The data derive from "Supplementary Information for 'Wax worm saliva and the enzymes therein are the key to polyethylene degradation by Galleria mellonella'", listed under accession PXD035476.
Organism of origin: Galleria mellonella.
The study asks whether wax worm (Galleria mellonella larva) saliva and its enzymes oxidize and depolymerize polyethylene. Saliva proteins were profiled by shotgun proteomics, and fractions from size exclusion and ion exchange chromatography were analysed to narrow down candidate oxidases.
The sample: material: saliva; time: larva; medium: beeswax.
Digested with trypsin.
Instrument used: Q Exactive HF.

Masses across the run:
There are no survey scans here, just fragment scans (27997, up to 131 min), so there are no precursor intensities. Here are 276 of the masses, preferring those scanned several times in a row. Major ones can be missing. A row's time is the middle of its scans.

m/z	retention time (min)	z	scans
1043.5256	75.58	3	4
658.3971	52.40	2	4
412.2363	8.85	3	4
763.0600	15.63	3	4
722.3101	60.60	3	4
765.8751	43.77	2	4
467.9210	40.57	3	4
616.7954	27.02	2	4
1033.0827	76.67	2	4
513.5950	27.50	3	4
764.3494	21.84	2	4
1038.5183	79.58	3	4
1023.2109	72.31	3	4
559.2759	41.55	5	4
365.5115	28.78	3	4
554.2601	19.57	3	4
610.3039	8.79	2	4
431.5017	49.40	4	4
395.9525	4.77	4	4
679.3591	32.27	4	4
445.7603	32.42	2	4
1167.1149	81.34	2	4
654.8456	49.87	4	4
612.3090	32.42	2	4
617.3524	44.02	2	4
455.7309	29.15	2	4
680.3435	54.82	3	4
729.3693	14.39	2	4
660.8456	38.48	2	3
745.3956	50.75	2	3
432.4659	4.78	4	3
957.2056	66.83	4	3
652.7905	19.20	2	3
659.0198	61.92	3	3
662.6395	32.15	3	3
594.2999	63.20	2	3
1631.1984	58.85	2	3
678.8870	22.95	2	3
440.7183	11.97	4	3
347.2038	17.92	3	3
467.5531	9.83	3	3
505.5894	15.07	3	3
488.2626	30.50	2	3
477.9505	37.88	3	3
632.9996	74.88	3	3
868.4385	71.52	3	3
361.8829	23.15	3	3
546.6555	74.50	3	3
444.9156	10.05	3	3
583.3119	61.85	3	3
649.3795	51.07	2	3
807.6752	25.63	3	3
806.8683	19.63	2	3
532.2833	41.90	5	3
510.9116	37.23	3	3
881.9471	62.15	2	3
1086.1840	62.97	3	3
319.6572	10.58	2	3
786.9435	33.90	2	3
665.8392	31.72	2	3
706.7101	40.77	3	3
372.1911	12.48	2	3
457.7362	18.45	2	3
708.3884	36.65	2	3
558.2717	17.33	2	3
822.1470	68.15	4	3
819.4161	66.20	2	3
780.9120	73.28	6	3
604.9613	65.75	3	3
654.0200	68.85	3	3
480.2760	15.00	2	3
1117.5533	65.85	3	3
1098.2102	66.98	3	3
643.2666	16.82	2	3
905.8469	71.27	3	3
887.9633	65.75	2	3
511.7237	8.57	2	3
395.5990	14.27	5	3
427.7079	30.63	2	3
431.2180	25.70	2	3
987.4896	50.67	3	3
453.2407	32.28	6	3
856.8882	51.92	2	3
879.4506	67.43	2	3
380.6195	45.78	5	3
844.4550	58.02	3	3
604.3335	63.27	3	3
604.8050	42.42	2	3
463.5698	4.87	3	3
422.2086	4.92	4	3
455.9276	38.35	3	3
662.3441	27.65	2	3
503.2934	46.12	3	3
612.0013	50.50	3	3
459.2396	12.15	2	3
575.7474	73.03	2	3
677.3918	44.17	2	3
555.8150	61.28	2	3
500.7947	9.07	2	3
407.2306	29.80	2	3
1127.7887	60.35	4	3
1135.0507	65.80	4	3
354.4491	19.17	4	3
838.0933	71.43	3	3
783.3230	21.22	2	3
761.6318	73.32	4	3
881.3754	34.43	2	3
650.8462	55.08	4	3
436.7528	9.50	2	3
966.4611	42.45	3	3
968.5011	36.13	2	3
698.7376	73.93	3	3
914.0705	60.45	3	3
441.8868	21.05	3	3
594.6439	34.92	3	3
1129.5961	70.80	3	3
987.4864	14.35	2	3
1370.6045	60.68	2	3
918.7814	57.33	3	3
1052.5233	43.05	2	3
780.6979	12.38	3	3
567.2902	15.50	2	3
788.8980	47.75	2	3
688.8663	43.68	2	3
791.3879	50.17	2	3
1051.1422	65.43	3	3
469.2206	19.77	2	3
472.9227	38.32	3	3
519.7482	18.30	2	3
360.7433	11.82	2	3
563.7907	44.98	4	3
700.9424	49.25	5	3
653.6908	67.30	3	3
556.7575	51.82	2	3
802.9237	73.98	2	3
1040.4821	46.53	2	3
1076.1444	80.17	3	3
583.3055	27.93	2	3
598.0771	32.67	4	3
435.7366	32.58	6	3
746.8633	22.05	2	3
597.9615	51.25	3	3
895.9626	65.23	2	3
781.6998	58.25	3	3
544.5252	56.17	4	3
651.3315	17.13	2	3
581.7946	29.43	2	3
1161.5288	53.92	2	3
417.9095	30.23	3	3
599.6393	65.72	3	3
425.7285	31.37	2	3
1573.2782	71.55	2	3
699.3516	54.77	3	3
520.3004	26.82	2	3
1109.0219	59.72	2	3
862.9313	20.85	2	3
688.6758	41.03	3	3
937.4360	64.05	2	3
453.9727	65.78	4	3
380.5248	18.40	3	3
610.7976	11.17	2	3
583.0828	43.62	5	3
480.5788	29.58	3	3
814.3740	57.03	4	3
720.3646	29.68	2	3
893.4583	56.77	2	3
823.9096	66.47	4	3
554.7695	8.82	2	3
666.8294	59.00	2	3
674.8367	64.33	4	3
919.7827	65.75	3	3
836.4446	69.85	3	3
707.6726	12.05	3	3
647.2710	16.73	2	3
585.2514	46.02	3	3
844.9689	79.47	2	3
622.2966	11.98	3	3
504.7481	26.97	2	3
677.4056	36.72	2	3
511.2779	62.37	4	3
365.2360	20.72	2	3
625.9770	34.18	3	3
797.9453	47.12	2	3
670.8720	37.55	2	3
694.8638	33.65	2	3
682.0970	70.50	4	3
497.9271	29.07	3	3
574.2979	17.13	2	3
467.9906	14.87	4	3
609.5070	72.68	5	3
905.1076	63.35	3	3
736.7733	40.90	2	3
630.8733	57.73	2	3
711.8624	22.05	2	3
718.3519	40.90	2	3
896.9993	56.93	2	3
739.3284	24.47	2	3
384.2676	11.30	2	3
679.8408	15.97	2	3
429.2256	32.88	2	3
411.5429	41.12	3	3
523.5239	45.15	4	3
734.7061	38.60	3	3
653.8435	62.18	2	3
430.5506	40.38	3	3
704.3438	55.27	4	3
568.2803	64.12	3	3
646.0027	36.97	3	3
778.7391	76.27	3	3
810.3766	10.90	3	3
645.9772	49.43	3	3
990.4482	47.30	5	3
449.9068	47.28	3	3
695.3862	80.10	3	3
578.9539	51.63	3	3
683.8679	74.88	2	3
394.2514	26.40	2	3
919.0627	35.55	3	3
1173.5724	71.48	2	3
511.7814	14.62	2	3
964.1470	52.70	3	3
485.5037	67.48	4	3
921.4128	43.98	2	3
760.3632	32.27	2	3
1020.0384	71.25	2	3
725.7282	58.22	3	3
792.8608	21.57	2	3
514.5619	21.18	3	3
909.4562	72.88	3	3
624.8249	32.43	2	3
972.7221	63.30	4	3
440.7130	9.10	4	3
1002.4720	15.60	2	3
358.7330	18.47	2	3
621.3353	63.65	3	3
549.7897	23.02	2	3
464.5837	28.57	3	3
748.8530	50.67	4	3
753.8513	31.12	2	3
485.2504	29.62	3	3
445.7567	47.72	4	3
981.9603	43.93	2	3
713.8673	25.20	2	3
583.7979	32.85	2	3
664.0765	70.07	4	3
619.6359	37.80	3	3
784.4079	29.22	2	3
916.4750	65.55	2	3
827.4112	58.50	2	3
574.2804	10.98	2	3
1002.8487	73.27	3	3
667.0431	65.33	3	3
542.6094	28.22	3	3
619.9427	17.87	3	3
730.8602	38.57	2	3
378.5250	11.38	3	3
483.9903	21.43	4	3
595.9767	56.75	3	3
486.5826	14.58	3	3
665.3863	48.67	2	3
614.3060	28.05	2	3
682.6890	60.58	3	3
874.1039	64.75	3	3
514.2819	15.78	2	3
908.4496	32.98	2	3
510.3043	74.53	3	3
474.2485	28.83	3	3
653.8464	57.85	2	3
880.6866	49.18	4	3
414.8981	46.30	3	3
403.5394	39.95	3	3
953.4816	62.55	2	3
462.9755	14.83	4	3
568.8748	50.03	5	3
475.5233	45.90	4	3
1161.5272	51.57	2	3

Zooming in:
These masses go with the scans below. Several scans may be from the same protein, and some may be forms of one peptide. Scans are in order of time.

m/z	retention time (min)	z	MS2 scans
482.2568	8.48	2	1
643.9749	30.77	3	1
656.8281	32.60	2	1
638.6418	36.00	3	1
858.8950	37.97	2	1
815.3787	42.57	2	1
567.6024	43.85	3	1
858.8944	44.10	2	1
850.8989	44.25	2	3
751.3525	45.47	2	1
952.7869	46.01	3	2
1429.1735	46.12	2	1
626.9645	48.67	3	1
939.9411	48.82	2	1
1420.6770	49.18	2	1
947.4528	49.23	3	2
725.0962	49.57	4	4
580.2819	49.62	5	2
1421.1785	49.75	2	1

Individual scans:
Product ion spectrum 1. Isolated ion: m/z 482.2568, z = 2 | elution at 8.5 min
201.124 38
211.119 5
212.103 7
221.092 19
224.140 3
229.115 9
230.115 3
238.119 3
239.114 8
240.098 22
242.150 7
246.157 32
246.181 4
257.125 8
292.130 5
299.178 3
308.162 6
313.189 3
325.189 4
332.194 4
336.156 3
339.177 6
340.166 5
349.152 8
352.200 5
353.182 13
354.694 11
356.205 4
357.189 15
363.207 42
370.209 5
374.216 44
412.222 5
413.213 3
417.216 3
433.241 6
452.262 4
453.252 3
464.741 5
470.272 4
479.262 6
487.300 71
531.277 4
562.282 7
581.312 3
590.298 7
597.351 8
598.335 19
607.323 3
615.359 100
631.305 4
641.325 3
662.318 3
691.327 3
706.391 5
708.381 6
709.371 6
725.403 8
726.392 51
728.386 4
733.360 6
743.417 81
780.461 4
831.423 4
Fragment annotation: 221.09 is b2, 242.15 is int. QL, 246.16 is y2, 257.13 is int. QQ, 292.13 is int. YQ, 313.19 is int. LQA, 349.15 is b3, 356.21 is y3-H2O, 357.19 is y3-NH3, 370.21 is int. QQL, 374.22 is y3, 470.27 is y4-NH3, 487.30 is y4, 590.30 is b5, 598.34 is y5-NH3, 615.36 is y5, 726.39 is y6-NH3, 743.42 is y6
Best hit: GYQQLQAR, 99%

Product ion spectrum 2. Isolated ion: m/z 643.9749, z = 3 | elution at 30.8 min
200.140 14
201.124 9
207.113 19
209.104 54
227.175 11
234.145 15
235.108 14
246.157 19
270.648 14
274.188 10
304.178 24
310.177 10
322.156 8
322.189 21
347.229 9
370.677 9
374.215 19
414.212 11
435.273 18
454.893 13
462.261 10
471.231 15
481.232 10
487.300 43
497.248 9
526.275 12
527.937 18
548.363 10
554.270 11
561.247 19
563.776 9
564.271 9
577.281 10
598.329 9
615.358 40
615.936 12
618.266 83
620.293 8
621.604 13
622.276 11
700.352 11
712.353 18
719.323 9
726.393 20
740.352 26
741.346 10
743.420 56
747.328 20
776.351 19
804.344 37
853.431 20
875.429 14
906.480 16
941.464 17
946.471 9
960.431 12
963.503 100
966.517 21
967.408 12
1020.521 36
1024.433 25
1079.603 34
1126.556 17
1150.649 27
Fragment annotation: 246.16 is y2, 374.22 is y3, 471.23 is b4, 487.30 is y4, 554.27 is b5-CH4SO, 598.33 is y5-NH3, 615.36 is y5, 618.27 is b5, 726.39 is y6-NH3, 740.35 is b6-CH4SO, 743.42 is y6, 776.35 is a6, 804.34 is b6, 906.48 is y7, 946.47 is y8-NH3, 960.43 is b8-CH4SO, 963.50 is y8, 967.41 is b7, 1024.43 is b8, 1126.56 is y9
Best hit: [+57.0215]-RGEAM[+15.9949]WYGYQQLQAR, 45% or RGE[+57.0215]AM[+15.9949]WYGYQQLQAR, 25%
The site of the modification is ambiguous.

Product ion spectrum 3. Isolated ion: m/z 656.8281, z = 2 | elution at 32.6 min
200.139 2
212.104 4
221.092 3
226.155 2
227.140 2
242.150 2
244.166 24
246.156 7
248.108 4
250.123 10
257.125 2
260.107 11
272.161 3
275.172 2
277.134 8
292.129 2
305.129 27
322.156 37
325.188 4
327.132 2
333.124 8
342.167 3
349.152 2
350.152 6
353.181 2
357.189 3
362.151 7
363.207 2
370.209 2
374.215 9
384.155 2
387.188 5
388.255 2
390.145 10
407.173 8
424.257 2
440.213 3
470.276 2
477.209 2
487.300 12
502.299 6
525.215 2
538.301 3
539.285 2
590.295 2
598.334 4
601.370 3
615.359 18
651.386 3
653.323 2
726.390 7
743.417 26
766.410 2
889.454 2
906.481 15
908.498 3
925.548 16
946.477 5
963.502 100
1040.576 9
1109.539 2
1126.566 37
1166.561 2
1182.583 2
Compared with scan 1, the neutral mass is about 349.14 Da heavier. Recurring here: scan 1's y2, y3, y4, y5 and y6.
Fragment annotation: 221.09 is int. YG, 242.15 is int. QL, 246.16 is y2, 257.13 is int. QQ, 292.13 is int. YQ, 322.16 is a2, 349.15 is int. GYQ, 350.15 is b2, 357.19 is y3-NH3, 370.21 is int. QQL, 374.22 is y3, 384.16 is int. YGY, 407.17 is b3, 470.28 is y4-NH3, 477.21 is int. GYQQ, 487.30 is y4, 598.33 is y5-NH3, 615.36 is y5, 726.39 is y6-NH3, 743.42 is y6, 889.45 is y7-NH3, 906.48 is y7, 946.48 is y8-NH3, 963.50 is y8, 1109.54 is y9-NH3, 1126.57 is y9
Best hit: WYGYQQLQAR, 99%

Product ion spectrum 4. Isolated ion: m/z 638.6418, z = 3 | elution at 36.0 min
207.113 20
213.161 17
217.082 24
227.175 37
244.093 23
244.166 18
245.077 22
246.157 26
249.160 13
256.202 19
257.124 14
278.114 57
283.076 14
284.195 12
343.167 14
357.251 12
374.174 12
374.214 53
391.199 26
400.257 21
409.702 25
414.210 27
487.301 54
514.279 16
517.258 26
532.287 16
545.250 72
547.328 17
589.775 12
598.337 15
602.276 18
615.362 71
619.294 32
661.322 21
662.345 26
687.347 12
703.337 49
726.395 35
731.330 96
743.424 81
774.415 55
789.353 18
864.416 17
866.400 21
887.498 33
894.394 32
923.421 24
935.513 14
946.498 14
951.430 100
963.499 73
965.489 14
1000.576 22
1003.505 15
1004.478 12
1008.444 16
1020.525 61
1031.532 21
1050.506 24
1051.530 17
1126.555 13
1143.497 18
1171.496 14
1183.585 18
Fragment annotation: none made
Best hit: not identified

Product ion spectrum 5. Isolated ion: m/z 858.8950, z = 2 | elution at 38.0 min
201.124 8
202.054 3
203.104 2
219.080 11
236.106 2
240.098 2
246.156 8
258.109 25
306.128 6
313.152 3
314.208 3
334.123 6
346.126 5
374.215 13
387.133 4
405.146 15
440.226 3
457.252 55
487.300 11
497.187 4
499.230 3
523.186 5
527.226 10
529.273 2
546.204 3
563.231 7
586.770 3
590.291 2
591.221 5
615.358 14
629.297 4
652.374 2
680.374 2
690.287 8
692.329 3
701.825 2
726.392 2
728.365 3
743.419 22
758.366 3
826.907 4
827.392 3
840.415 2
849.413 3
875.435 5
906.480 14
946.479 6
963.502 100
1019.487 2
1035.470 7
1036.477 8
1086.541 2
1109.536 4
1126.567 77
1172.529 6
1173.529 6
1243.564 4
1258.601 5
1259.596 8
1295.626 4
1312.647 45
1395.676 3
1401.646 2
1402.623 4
Compared with scan 3, this peptide measures about 404.13 Da heavier. The peaks in common include that scan's y2, y3, y4, y5, y6, y7, y8 and y9.
Fragment annotation: 219.08 is int. AM[+15.9949], 240.10 is b3-H2O, 246.16 is y2, 258.11 is b3, 306.13 is int. M[+15.9949]W-CO, 334.12 is int. M[+15.9949]W, 374.22 is y3, 387.13 is b4-H2O, 405.15 is b4, 487.30 is y4, 497.19 is int. M[+15.9949]WY, 527.23 is b5-CH4SO, 563.23 is a5, 591.22 is b5, 615.36 is y5, 690.29 is b6-CH4SO, 726.39 is y6-NH3, 743.42 is y6, 906.48 is y7, 946.48 is y8-NH3, 963.50 is y8, 1109.54 is y9-NH3, 1126.57 is y9, 1295.63 is y10-NH3, 1312.65 is y10, 1395.68 is y11-CH4SO
Best hit: GEAM[+15.9949]WYGYQQLQAR, 99%
Likely co-fragmented peptide: SILSAAHC[+57.0215]FVGDPANR [z=2] - 201.12 is b2, 314.21 is b3, 457.25 is y4, 629.30 is y6, 680.37 is b7, 728.37 is y7, 875.44 is y8, 1035.47 is y9, 1086.54 is b10, 1172.53 is y10, 1243.56 is y11

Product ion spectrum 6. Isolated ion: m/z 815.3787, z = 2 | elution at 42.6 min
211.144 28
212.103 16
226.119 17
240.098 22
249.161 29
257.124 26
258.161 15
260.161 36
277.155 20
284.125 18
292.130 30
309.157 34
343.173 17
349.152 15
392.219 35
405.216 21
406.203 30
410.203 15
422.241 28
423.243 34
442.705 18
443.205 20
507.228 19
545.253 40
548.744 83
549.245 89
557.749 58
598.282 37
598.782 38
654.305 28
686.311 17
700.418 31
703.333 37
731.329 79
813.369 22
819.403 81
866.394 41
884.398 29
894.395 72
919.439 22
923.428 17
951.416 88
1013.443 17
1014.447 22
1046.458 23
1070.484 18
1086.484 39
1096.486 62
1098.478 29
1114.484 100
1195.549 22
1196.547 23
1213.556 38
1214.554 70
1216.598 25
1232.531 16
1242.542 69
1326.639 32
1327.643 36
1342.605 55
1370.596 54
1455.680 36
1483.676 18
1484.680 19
Fragment annotation: 260.16 is y2, 343.17 is b3, 349.15 is int. GYQ, 545.25 is b5, 548.74 is b9-H2O^2, 549.25 is b9-H2O^2+i, 557.75 is b9^2, 703.33 is a6, 731.33 is b6, 866.39 is a7, 894.40 is b7, 923.43 is a8, 951.42 is b8, 1086.48 is a9, 1114.48 is b9, 1242.54 is b10, 1342.61 is a11, 1370.60 is b11, 1455.68 is a12, 1483.68 is b12, 1484.68 is b12+i
Best hit: RGEAMWYGYQQLQ, 99%

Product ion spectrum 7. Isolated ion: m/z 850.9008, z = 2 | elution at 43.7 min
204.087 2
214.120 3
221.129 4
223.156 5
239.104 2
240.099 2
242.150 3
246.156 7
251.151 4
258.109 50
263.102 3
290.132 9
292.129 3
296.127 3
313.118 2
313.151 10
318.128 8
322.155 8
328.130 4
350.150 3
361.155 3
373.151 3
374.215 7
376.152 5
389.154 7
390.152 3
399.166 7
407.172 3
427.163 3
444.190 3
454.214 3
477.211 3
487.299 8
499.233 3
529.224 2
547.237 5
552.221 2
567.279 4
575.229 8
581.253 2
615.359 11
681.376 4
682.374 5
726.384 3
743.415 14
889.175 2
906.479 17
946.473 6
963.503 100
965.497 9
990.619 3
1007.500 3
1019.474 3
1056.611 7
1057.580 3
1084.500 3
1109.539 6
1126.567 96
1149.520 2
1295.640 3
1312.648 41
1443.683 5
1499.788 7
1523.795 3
Against scan 5, the neutral mass is about 15.99 Da lighter. Shared peaks include that scan's y3, y4, y5, y6, y7, y8, y9 and y10. Shifted by that mass: that scan's b5 to 575.23.
Fragment annotation: 240.10 is b3-H2O, 242.15 is int. QL, 246.16 is y2, 258.11 is b3, 290.13 is int. MW-CO, 292.13 is int. YQ, 318.13 is int. MW, 322.16 is int. WY-CO, 350.15 is int. WY, 374.22 is y3, 407.17 is int. WYG, 477.21 is int. GYQQ, 487.30 is y4, 547.24 is a5, 575.23 is b5, 615.36 is y5, 726.38 is y6-NH3, 743.42 is y6, 906.48 is y7, 946.47 is y8-NH3, 963.50 is y8, 1109.54 is y9-NH3, 1126.57 is y9, 1312.65 is y10, 1443.68 is y11
Best hit: GEAMWYGYQQLQAR, 99%

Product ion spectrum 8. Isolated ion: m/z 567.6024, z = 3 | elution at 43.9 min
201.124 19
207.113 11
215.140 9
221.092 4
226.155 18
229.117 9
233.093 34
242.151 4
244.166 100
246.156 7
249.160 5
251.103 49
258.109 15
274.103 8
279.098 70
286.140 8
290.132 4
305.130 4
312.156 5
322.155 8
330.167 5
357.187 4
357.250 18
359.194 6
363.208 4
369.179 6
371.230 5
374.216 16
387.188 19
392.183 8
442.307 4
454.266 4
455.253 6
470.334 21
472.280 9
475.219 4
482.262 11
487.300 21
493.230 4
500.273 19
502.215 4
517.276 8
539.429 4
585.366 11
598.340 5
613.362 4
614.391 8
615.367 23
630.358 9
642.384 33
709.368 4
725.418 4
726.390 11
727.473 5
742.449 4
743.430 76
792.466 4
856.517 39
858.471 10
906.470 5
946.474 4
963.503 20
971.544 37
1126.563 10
The same neutral mass as scan 7, in a different charge state and at about the same time. Recurring here: scan 7's y2, y3, y4, y5, y6, y7, y8 and y9.
Fragment annotation: 246.16 is y2, 258.11 is b3, 357.19 is y3-NH3, 374.22 is y3, 482.26 is y8^2, 487.30 is y4, 598.34 is y5-NH3, 615.37 is y5, 726.39 is y6-NH3, 743.43 is y6, 906.47 is y7, 946.47 is y8-NH3, 963.50 is y8, 1126.56 is y9
Best hit: GEAMWYGYQQLQAR, 99%

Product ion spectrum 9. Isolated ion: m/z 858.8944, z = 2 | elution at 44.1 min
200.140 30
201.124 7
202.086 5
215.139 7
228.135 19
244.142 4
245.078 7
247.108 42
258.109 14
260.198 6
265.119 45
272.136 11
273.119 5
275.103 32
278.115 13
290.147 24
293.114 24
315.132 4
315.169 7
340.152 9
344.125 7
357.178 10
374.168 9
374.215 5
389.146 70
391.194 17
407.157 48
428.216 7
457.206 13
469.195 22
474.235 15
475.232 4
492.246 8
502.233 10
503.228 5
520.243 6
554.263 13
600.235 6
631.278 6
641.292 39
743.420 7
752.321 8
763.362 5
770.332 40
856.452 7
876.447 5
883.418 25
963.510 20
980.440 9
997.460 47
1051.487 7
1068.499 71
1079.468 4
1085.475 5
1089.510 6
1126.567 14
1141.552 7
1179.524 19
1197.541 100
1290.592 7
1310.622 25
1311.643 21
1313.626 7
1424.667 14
Same precursor as scan 5, but 6 min later. Shared peaks include scan 5's b3, y3, y6, y8 and y9.
Fragment annotation: 258.11 is b3, 374.22 is y3, 743.42 is y6, 963.51 is y8, 1126.57 is y9
Best hit: GEAM[+15.9949]WYGYQQLQAR, 80% or GEAMW[+15.9949]YGYQQLQAR, 10%
The site of the modification is ambiguous.

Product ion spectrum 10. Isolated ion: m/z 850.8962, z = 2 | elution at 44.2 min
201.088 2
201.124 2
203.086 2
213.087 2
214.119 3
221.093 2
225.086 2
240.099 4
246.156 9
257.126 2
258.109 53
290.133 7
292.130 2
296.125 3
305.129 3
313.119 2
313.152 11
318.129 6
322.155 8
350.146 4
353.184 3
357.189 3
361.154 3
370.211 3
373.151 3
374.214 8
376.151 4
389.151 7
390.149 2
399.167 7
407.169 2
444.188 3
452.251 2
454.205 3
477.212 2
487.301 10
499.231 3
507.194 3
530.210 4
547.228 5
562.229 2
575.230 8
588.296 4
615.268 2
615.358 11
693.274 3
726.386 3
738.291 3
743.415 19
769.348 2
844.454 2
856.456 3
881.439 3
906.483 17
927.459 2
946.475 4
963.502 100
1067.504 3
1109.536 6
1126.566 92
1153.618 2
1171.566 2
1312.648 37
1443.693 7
The same neutral mass as scan 8, in a different charge state and at about the same time. Recurring here: scan 8's y2, y3, y4, y5, y6, y7, y8 and y9.
Fragment annotation: 201.09 is int. EA, 203.09 is int. AM, 221.09 is int. YG, 240.10 is b3-H2O, 246.16 is y2, 257.13 is int. QQ, 258.11 is b3, 290.13 is int. MW-CO, 292.13 is int. YQ, 318.13 is int. MW, 357.19 is y3-NH3, 361.15 is a4, 370.21 is int. QQL, 374.21 is y3, 389.15 is b4, 407.17 is int. WYG, 477.21 is int. GYQQ, 487.30 is y4, 575.23 is b5, 615.36 is y5, 726.39 is y6-NH3, 738.29 is b6, 743.42 is y6, 906.48 is y7, 946.48 is y8-NH3, 963.50 is y8, 1109.54 is y9-NH3, 1126.57 is y9, 1312.65 is y10, 1443.69 is y11
Best hit: GEAMWYGYQQLQAR, 99%

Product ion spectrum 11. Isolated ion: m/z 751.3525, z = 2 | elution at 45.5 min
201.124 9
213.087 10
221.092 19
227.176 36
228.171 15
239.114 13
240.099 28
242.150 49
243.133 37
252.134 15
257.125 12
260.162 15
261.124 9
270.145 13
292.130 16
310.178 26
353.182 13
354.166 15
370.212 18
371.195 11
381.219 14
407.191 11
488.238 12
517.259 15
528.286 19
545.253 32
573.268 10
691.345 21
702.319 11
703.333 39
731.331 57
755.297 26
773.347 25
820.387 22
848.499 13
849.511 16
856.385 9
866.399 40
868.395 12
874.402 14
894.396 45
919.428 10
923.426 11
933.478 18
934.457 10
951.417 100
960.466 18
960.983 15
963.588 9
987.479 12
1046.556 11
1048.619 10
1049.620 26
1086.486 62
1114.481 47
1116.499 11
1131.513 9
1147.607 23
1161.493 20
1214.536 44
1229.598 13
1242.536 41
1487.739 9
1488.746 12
Relative to scan 6, this peptide measures about 128.05 Da lighter. The peaks in common include that scan's b5, b6, b7, b8, b9 and b10.
Fragment annotation: 242.15 is y2-H2O, 243.13 is y2-NH3, 260.16 is y2, 370.21 is y3-H2O, 371.20 is y3-NH3, 517.26 is a5, 545.25 is b5, 703.33 is a6, 731.33 is b6, 866.40 is a7, 894.40 is b7, 923.43 is a8, 951.42 is b8, 1086.49 is a9, 1114.48 is b9, 1242.54 is b10
Best hit: RGEAMWYGYQQL, 99%

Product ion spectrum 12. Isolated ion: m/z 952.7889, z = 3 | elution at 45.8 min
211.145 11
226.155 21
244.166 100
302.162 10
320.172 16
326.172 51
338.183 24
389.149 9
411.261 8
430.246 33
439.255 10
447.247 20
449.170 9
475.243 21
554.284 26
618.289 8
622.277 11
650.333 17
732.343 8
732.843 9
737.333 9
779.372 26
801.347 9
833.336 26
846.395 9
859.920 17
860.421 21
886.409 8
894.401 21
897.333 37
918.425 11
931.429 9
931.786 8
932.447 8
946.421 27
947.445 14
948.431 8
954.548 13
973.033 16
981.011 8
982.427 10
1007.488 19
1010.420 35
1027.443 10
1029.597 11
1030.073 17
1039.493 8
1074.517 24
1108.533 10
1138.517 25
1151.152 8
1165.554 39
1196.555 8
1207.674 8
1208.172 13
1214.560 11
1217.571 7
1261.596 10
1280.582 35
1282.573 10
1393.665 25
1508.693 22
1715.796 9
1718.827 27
Fragment annotation: 211.15 is int. PL, 226.16 is y2-H2O, 244.17 is y2, 320.17 is b3-H2O, 326.17 is int. PLD, 338.18 is b3, 389.15 is int. C[+57.0215]DL, 430.25 is y3, 439.26 is int. PLDL, 447.25 is a4, 449.17 is b7^2, 475.24 is b4, 554.28 is int. PLDLD, 618.29 is b10^2, 622.28 is b5, 650.33 is y5, 732.34 is b12^2, 732.84 is b12^2+i, 779.37 is y6, 833.34 is b7-CH4SO, 846.40 is b14^2, 859.92 is y15^2, 860.42 is y15^2+i, 894.40 is y7, 897.33 is b7, 946.42 is b8-CH4SO, 982.43 is a8, 1007.49 is y8, 1010.42 is b8, 1039.49 is b18^2, 1074.52 is b9-CH4SO, 1108.53 is y9, 1138.52 is b9, 1165.55 is y10, 1280.58 is y11, 1393.67 is y12, 1508.69 is y13, 1718.83 is y15
Best hit: LSHHM[+15.9949]C[+57.0215]DLKPLDLDGTLDEGYWPK, 99%

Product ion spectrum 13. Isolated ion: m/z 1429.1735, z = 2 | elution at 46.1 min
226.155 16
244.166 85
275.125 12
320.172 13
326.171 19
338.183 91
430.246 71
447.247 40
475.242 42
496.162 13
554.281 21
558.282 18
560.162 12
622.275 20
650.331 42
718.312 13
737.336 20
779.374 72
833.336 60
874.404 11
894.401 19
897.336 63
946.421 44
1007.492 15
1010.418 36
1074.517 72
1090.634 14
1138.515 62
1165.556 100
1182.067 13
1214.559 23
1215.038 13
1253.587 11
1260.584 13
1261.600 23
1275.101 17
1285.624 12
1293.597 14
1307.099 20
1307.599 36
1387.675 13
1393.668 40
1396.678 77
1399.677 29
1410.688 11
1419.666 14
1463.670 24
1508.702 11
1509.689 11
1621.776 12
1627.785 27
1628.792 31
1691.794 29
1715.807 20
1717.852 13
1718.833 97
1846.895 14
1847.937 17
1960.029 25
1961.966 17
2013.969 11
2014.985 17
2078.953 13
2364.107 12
Fragment annotation: 226.16 is y2-H2O, 244.17 is y2, 275.13 is int. HH, 320.17 is b3-H2O, 326.17 is int. PLD, 338.18 is b3, 430.25 is y3, 447.25 is a4, 475.24 is b4, 554.28 is int. PLDLD, 558.28 is b5-CH4SO, 560.16 is int. HM[+15.9949]C[+57.0215]D, 622.28 is b5, 650.33 is y5, 718.31 is b6-CH4SO, 779.37 is y6, 833.34 is b7-CH4SO, 894.40 is y7, 897.34 is b7, 946.42 is b8-CH4SO, 1007.49 is y8, 1010.42 is b8, 1074.52 is b9-CH4SO, 1138.52 is b9, 1165.56 is y10, 1307.10 is b22^2, 1307.60 is b22^2+i, 1393.67 is y12, 1396.68 is precursor-CH4SO^2, 1399.68 is b12-CH4SO, 1419.67 is precursor-H2O^2, 1463.67 is b12, 1508.70 is y13, 1621.78 is y14, 1627.79 is b14-CH4SO, 1628.79 is b14-CH4SO+i, 1691.79 is b14, 1718.83 is y15, 2013.97 is b18-CH4SO, 2014.99 is b18-CH4SO+i, 2364.11 is y20-H2O
Best hit: LSHHM[+15.9949]C[+57.0215]DLKPLDLDGTLDEGYWPK via the M+1 peak, 99%

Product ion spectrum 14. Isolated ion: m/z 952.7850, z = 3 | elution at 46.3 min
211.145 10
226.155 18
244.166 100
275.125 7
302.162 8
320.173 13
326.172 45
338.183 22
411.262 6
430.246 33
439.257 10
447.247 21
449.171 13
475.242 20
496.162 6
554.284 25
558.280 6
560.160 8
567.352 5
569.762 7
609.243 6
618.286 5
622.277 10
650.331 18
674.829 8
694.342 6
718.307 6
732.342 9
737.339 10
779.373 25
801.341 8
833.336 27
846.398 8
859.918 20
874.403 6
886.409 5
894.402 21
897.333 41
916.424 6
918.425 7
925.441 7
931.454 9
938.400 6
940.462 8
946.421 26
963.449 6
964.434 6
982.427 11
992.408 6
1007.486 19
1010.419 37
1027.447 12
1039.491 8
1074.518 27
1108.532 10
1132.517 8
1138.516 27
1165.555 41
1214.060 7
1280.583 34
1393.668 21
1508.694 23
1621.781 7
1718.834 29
The same precursor as scan 12. The peaks in common include that scan's y8, y9, y10, y11, y12, y13, y15 and y15^2.
Fragment annotation: 211.15 is int. PL, 226.16 is y2-H2O, 244.17 is y2, 275.13 is int. HH, 320.17 is b3-H2O, 326.17 is int. PLD, 338.18 is b3, 430.25 is y3, 439.26 is int. PLDL, 447.25 is a4, 449.17 is b7^2, 475.24 is b4, 554.28 is int. PLDLD, 558.28 is b5-CH4SO, 560.16 is int. HM[+15.9949]C[+57.0215]D, 569.76 is b9^2, 618.29 is b10^2, 622.28 is b5, 650.33 is y5, 674.83 is b11^2, 718.31 is b6-CH4SO, 732.34 is b12^2, 779.37 is y6, 833.34 is b7-CH4SO, 846.40 is b14^2, 859.92 is y15^2, 894.40 is y7, 897.33 is b7, 916.42 is b16-H2O^2, 925.44 is b16^2, 931.45 is precursor-CH4SO^3, 946.42 is b8-CH4SO, 982.43 is a8, 992.41 is b8-H2O, 1007.49 is y8, 1010.42 is b8, 1039.49 is b18^2, 1074.52 is b9-CH4SO, 1108.53 is y9, 1132.52 is b20^2, 1138.52 is b9, 1165.56 is y10, 1214.06 is b21^2, 1280.58 is y11, 1393.67 is y12, 1508.69 is y13, 1621.78 is y14, 1718.83 is y15
Best hit: LSHHM[+15.9949]C[+57.0215]DLKPLDLDGTLDEGYWPK, 99%

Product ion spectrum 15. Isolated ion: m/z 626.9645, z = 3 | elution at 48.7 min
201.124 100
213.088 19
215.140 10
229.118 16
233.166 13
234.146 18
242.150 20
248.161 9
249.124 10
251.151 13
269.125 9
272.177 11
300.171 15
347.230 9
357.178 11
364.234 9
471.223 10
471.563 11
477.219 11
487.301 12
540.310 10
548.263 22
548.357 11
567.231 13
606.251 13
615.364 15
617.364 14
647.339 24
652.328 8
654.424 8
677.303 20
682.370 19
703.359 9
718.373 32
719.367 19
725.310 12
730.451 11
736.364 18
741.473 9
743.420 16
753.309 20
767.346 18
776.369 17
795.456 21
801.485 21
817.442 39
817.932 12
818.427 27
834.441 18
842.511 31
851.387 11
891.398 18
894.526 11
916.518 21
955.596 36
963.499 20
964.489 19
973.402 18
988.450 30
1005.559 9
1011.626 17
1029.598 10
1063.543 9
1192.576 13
Fragment annotation: 487.30 is y4, 567.23 is b5, 615.36 is y5, 743.42 is y6, 753.31 is b6, 963.50 is y8, 973.40 is b8
Best hit: RGEAMWYGYQQLQAR with a sodium ion in place of a proton (+21.982 Da) (unlocalised), 40%

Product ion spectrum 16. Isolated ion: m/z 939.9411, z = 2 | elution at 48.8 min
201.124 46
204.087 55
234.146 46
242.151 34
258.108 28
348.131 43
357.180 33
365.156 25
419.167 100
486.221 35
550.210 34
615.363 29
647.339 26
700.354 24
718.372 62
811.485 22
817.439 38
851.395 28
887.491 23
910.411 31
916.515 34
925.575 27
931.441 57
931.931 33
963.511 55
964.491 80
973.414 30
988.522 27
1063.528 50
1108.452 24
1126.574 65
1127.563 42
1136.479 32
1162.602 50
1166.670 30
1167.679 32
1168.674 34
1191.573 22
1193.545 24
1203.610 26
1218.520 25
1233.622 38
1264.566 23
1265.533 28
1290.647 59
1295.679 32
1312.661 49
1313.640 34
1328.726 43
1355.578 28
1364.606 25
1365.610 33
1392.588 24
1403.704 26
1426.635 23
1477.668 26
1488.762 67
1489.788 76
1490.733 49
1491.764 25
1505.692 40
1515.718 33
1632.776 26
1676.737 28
Against scan 7, the neutral mass is about 178.08 Da heavier. The peaks in common include scan 7's y5, y8, y9 and y10.
Fragment annotation: 348.13 is b3-NH3, 365.16 is b3, 419.17 is b4-NH3, 550.21 is b5-NH3, 615.36 is y5, 931.44 is precursor-NH3^2, 963.51 is y8, 973.41 is b8, 1126.57 is y9, 1136.48 is b9, 1312.66 is y10, 1392.59 is b11, 1505.69 is b12
Best hit: RGEAMWYGYQQLQAR + a sodium ion in place of a proton (+21.982 Da) (site open), 90%

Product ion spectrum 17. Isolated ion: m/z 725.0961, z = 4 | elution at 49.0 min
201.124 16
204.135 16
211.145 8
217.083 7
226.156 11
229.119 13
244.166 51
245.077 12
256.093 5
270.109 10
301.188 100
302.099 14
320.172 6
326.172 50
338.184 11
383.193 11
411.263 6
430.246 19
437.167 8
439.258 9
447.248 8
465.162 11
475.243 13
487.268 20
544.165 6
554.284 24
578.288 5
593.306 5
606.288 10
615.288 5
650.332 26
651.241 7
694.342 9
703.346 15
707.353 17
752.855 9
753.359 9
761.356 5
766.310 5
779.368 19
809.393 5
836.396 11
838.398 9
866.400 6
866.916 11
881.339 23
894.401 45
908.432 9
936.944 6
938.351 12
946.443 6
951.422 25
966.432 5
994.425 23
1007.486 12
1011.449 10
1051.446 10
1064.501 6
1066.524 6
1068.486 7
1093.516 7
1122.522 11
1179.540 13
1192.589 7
Fragment annotation: none made
Best hit: no confident match

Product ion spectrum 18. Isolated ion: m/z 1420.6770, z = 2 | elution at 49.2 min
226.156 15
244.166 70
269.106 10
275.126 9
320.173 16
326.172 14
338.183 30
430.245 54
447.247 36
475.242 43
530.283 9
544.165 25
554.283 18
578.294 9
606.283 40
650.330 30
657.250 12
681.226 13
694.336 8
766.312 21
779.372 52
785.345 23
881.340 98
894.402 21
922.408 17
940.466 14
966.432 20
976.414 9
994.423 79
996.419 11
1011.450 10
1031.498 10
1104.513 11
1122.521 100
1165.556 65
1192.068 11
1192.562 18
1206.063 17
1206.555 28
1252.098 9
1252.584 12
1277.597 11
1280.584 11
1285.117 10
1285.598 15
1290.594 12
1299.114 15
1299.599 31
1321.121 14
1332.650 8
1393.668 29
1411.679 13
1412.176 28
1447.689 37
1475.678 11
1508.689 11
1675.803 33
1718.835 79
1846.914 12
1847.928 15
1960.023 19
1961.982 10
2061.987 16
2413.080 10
Compared with scan 14, the neutral mass is about 15.99 Da lighter. Shared peaks include scan 14's y5, y6, y7, y10, y11, y12, y13 and y15. Shifted by that mass, divided by the ion's charge: that scan's b5 to 606.28, b7 to 881.34, b8 to 994.42, b9 to 1122.52, b18^2 to 1031.50.
Fragment annotation: 226.16 is y2-H2O, 244.17 is y2, 269.11 is int. HM, 275.13 is int. HH, 320.17 is b3-H2O, 326.17 is int. PLD, 338.18 is b3, 430.25 is y3, 447.25 is a4, 475.24 is b4, 544.17 is int. HMC[+57.0215]D, 554.28 is int. PLDLD, 606.28 is b5, 650.33 is y5, 766.31 is b6, 779.37 is y6, 881.34 is b7, 894.40 is y7, 966.43 is a8, 976.41 is b8-H2O, 994.42 is b8, 1031.50 is b18^2, 1104.51 is b9-H2O, 1122.52 is b9, 1165.56 is y10, 1206.06 is b21^2, 1206.56 is b21^2+i, 1252.10 is y21^2, 1280.58 is y11, 1290.59 is b22-NH3^2, 1299.11 is b22^2, 1332.65 is b11, 1393.67 is y12, 1411.68 is precursor-H2O^2, 1412.18 is precursor-NH3^2, 1447.69 is b12, 1508.69 is y13, 1675.80 is b14, 1718.84 is y15, 1846.91 is y16, 1847.93 is y16+i, 1960.02 is y17, 2061.99 is b18
Best hit: LSHHMC[+57.0215]DLKPLDLDGTLDEGYWPK, 99%

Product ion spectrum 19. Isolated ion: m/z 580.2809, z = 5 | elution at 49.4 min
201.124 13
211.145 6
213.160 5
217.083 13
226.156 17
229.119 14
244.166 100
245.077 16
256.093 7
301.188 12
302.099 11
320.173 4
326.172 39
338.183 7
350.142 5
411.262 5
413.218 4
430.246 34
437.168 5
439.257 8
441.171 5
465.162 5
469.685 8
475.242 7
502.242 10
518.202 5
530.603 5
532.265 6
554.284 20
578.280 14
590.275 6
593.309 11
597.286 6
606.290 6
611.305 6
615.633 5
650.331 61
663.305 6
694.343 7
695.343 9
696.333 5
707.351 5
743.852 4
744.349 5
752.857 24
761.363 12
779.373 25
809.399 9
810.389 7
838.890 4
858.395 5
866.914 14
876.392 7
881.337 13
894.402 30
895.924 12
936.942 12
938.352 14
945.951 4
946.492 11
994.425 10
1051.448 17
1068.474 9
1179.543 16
Fragment annotation: 201.12 is b2, 211.15 is int. PL, 217.08 is int. DE-CO, 226.16 is y2-H2O, 229.12 is int. DL, 244.17 is y2, 245.08 is int. DE, 302.10 is int. DEG, 320.17 is b3-H2O, 326.17 is int. PLD, 338.18 is b3, 413.22 is y3-NH3, 430.25 is y3, 439.26 is int. PLDL, 465.16 is int. DEGY, 469.69 is b7^2, 502.24 is b12^3, 532.27 is b4, 554.28 is int. PLDLD, 578.28 is b14^3, 590.28 is b9^2, 593.31 is y4, 597.29 is b15^3, 611.31 is int. PLDLDG, 650.33 is y5, 663.31 is b5, 695.34 is b11^2, 743.85 is b12-H2O^2, 744.35 is b12-NH3^2, 752.86 is b12^2, 761.36 is y6-H2O, 779.37 is y6, 809.40 is b13^2, 858.40 is b14-NH3^2, 866.91 is b14^2, 876.39 is y7-H2O, 894.40 is y7, 936.94 is b16-H2O^2, 945.95 is b16^2, 1051.45 is b8, 1179.54 is b9
Best hit: LSHH[+57.0215]MC[+57.0215]DLKPLDLDGTLDEGYWPK, 35% or LSHHM[+57.0215]C[+57.0215]DLKPLDLDGTLDEGYWPK, 15% or LSHHMC[+57.0215]DLK[+57.0215]PLDLDGTLDEGYWPK, 10% or LSHHMC[+57.0215]D[+57.0215]LKPLDLDGTLDEGYWPK, 10%
The site of the modification is ambiguous.

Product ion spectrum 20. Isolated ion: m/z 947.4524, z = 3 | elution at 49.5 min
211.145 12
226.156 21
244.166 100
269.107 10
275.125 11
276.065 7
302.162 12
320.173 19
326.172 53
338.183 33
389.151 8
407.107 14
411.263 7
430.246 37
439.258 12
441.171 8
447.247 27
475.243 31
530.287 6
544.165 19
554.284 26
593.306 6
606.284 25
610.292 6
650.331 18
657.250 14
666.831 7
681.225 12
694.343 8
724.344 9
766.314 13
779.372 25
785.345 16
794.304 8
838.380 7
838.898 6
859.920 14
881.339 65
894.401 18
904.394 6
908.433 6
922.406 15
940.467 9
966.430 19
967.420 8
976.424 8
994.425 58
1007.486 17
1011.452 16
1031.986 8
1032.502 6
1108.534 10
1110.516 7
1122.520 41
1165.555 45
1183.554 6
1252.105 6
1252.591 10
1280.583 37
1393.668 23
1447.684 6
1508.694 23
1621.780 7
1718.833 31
The same neutral mass as scan 18, at another charge and at about the same time. Shared peaks include scan 18's y5, y6, y7, y10, y11, y12, y13 and y15.
Fragment annotation: 211.15 is int. PL, 226.16 is y2-H2O, 244.17 is y2, 269.11 is int. HM, 275.13 is int. HH, 276.07 is int. C[+57.0215]D, 320.17 is b3-H2O, 326.17 is int. PLD, 338.18 is b3, 389.15 is int. C[+57.0215]DL, 407.11 is int. MC[+57.0215]D, 430.25 is y3, 439.26 is int. PLDL, 441.17 is b7^2, 447.25 is a4, 475.24 is b4, 544.17 is int. HMC[+57.0215]D, 554.28 is int. PLDLD, 593.31 is y4, 606.28 is b5, 610.29 is b10^2, 650.33 is y5, 666.83 is b11^2, 724.34 is b12^2, 766.31 is b6, 779.37 is y6, 859.92 is y15^2, 881.34 is b7, 894.40 is y7, 908.43 is b16-H2O^2, 966.43 is a8, 976.42 is b8-H2O, 994.43 is b8, 1007.49 is y8, 1108.53 is y9, 1122.52 is b9, 1165.56 is y10, 1183.55 is y20^2, 1280.58 is y11, 1393.67 is y12, 1447.68 is b12, 1508.69 is y13, 1621.78 is y14, 1718.83 is y15
Best hit: LSHHMC[+57.0215]DLKPLDLDGTLDEGYWPK, 99%

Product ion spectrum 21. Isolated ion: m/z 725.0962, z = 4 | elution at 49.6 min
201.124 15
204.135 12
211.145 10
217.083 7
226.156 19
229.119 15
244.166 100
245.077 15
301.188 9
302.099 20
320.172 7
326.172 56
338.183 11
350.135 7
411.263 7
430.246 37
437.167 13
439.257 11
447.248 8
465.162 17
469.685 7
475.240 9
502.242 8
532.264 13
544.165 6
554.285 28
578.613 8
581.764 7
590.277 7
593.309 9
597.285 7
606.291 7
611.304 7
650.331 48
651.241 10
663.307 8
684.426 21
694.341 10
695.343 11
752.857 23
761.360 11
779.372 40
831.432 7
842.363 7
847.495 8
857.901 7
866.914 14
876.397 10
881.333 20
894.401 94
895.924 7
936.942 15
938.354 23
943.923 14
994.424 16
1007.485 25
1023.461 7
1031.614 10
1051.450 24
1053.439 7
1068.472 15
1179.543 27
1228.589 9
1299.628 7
Compared with scan 18, this peptide measures about 57.02 Da heavier. The peaks in common include scan 18's b3, y2, y3, y5, y6 and y7. Moved by the same mass: that scan's b4 to 532.26, b5 to 663.31, b7 to 938.35, b8 to 1051.45, b9 to 1179.54.
Fragment annotation: 201.12 is b2, 211.15 is int. PL, 217.08 is int. DE-CO, 226.16 is y2-H2O, 229.12 is int. DL, 244.17 is y2, 245.08 is int. DE, 302.10 is int. DEG, 320.17 is b3-H2O, 326.17 is int. PLD, 338.18 is b3, 350.14 is int. EGY, 430.25 is y3, 439.26 is int. PLDL, 465.16 is int. DEGY, 469.69 is b7^2, 502.24 is b12^3, 532.26 is b4, 554.29 is int. PLDLD, 581.76 is b9-NH3^2, 590.28 is b9^2, 593.31 is y4, 597.29 is b15^3, 611.30 is int. PLDLDG, 650.33 is y5, 663.31 is b5, 695.34 is b11^2, 752.86 is b12^2, 761.36 is y6-H2O, 779.37 is y6, 857.90 is b14-H2O^2, 866.91 is b14^2, 876.40 is y7-H2O, 894.40 is y7, 936.94 is b16-H2O^2, 938.35 is b7, 1007.49 is y8, 1051.45 is b8, 1179.54 is b9
Best hit: LSHH[+57.0215]MC[+57.0215]DLKPLDLDGTLDEGYWPK, 50% or LSHHM[+57.0215]C[+57.0215]DLKPLDLDGTLDEGYWPK, 10% or LSHHMC[+57.0215]D[+57.0215]LKPLDLDGTLDEGYWPK, 5%
The site of the modification is ambiguous.

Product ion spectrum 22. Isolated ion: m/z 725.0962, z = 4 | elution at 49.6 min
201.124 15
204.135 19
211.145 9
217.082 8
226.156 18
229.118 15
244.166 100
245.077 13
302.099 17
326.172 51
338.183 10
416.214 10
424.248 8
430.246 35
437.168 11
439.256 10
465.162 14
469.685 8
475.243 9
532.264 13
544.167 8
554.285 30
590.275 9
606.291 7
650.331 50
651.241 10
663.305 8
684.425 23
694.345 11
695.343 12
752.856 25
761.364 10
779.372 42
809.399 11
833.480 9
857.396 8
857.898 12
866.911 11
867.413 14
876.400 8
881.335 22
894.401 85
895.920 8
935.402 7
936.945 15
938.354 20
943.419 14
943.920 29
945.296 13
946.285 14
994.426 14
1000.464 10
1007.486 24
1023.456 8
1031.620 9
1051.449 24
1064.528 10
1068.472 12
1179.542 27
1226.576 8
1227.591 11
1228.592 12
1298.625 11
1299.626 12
Fragment annotation: 201.12 is b2, 211.15 is int. PL, 217.08 is int. DE-CO, 226.16 is y2-H2O, 229.12 is int. DL, 244.17 is y2, 245.08 is int. DE, 302.10 is int. DEG, 326.17 is int. PLD, 338.18 is b3, 430.25 is y3, 439.26 is int. PLDL, 465.16 is int. DEGY, 469.69 is b7^2, 532.26 is b4, 554.29 is int. PLDLD, 590.28 is b9^2, 650.33 is y5, 663.31 is b5, 695.34 is b11^2, 752.86 is b12^2, 761.36 is y6-H2O, 779.37 is y6, 809.40 is b13^2, 866.91 is b14^2, 867.41 is b14^2+i, 894.40 is y7, 936.95 is b16-H2O^2, 1007.49 is y8, 1023.46 is a8, 1051.45 is b8, 1179.54 is b9
Best hit: LSHH[+57.0215]MC[+57.0215]DLKPLDLDGTLDEGYWPK, 40% or LSHHM[+57.0215]C[+57.0215]DLKPLDLDGTLDEGYWPK, 15% or LSH[+57.0215]HMC[+57.0215]DLKPLDLDGTLDEGYWPK, 5% or [+57.0215]-LSHHMC[+57.0215]DLKPLDLDGTLDEGYWPK, 5%
The site of the modification is ambiguous.

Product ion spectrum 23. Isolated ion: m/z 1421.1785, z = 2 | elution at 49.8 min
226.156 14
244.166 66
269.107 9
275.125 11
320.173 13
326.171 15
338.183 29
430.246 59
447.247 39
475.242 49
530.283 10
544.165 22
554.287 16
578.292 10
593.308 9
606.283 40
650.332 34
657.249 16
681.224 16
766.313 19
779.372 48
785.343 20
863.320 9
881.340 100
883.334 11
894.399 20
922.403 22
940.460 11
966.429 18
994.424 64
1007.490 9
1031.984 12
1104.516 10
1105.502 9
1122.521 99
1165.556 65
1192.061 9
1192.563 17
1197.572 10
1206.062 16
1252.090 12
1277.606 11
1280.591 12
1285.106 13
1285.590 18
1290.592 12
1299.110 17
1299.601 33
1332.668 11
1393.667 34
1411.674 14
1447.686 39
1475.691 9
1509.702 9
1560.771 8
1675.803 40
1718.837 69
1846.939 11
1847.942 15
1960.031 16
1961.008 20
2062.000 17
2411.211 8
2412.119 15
Fragment annotation: 226.16 is y2-H2O, 244.17 is y2, 269.11 is int. HM, 275.13 is int. HH, 320.17 is b3-H2O, 326.17 is int. PLD, 338.18 is b3, 430.25 is y3, 447.25 is a4, 475.24 is b4, 544.17 is int. HMC[+57.0215]D, 554.29 is int. PLDLD, 578.29 is a5, 593.31 is y4, 606.28 is b5, 650.33 is y5, 766.31 is b6, 779.37 is y6, 863.32 is b7-H2O, 881.34 is b7, 894.40 is y7, 966.43 is a8, 994.42 is b8, 1007.49 is y8, 1104.52 is b9-H2O, 1105.50 is b9-NH3, 1122.52 is b9, 1165.56 is y10, 1206.06 is b21^2, 1252.09 is y21^2, 1280.59 is y11, 1290.59 is b22-NH3^2, 1299.11 is b22^2, 1299.60 is b22^2+i, 1332.67 is b11, 1393.67 is y12, 1411.67 is precursor-H2O^2, 1447.69 is b12, 1560.77 is b13, 1675.80 is b14, 1718.84 is y15, 1846.94 is y16, 1847.94 is y16+i, 1960.03 is y17, 2062.00 is b18
Best hit: LSHHMC[+57.0215]DLKPLDLDGTLDEGYWPK via the M+1 peak, 99%

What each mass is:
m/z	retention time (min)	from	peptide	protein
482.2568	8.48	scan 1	GYQQLQAR	Basic juvenile hormone-suppressible protein 1 (A0A6J1WF64)
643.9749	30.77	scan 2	[+57.0215]-RGEAM[+15.9949]WYGYQQLQAR (only a guess)	Basic juvenile hormone-suppressible protein 1 (A0A6J1WF64), if the peptide is right
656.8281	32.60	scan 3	WYGYQQLQAR	Basic juvenile hormone-suppressible protein 1 (A0A6J1WF64)
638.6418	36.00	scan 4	no label	-
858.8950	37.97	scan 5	GEAM[+15.9949]WYGYQQLQAR	Basic juvenile hormone-suppressible protein 1 (A0A6J1WF64)
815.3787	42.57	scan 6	RGEAMWYGYQQLQ	Basic juvenile hormone-suppressible protein 1 (A0A6J1WF64)
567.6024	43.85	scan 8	GEAMWYGYQQLQAR	Basic juvenile hormone-suppressible protein 1 (A0A6J1WF64)
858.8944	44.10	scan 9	GEAM[+15.9949]WYGYQQLQAR (site uncertain)	Basic juvenile hormone-suppressible protein 1 (A0A6J1WF64)
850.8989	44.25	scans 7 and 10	GEAMWYGYQQLQAR	Basic juvenile hormone-suppressible protein 1 (A0A6J1WF64)
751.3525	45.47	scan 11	RGEAMWYGYQQL	Basic juvenile hormone-suppressible protein 1 (A0A6J1WF64)
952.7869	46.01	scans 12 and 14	LSHHM[+15.9949]C[+57.0215]DLKPLDLDGTLDEGYWPK	Basic juvenile hormone-suppressible protein 1 (A0A6J1WF64)
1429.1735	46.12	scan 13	LSHHM[+15.9949]C[+57.0215]DLKPLDLDGTLDEGYWPK via the M+1 peak	Basic juvenile hormone-suppressible protein 1 (A0A6J1WF64)
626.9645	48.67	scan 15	RGEAMWYGYQQLQAR with a sodium ion in place of a proton (+21.982 Da) (unlocalised) (only a guess)	Basic juvenile hormone-suppressible protein 1 (A0A6J1WF64), if the peptide is right
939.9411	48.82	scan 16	RGEAMWYGYQQLQAR + a sodium ion in place of a proton (+21.982 Da) (site open)	Basic juvenile hormone-suppressible protein 1 (A0A6J1WF64)
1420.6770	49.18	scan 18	LSHHMC[+57.0215]DLKPLDLDGTLDEGYWPK	Basic juvenile hormone-suppressible protein 1 (A0A6J1WF64)
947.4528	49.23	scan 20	LSHHMC[+57.0215]DLKPLDLDGTLDEGYWPK	Basic juvenile hormone-suppressible protein 1 (A0A6J1WF64)
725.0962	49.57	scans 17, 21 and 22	LSHH[+57.0215]MC[+57.0215]DLKPLDLDGTLDEGYWPK (uncertain)	Basic juvenile hormone-suppressible protein 1 (A0A6J1WF64), if the peptide is right
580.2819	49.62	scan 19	LSHH[+57.0215]MC[+57.0215]DLKPLDLDGTLDEGYWPK (only a guess)	Basic juvenile hormone-suppressible protein 1 (A0A6J1WF64), if the peptide is right
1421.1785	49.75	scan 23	LSHHMC[+57.0215]DLKPLDLDGTLDEGYWPK via the M+1 peak	Basic juvenile hormone-suppressible protein 1 (A0A6J1WF64)

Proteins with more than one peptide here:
- Scans 1, 3, 5, 6, 7, 8, 9, 10, 11, 12, 13, 14, 16, 18, 20 and 23: 7 peptides of Basic juvenile hormone-suppressible protein 1 (LOC113509921, A0A6J1WF64). These scans cover residues 268-282 and 288-311 of its 752 residues. Scans 2, 15, 19, 21 and 22 may belong here too.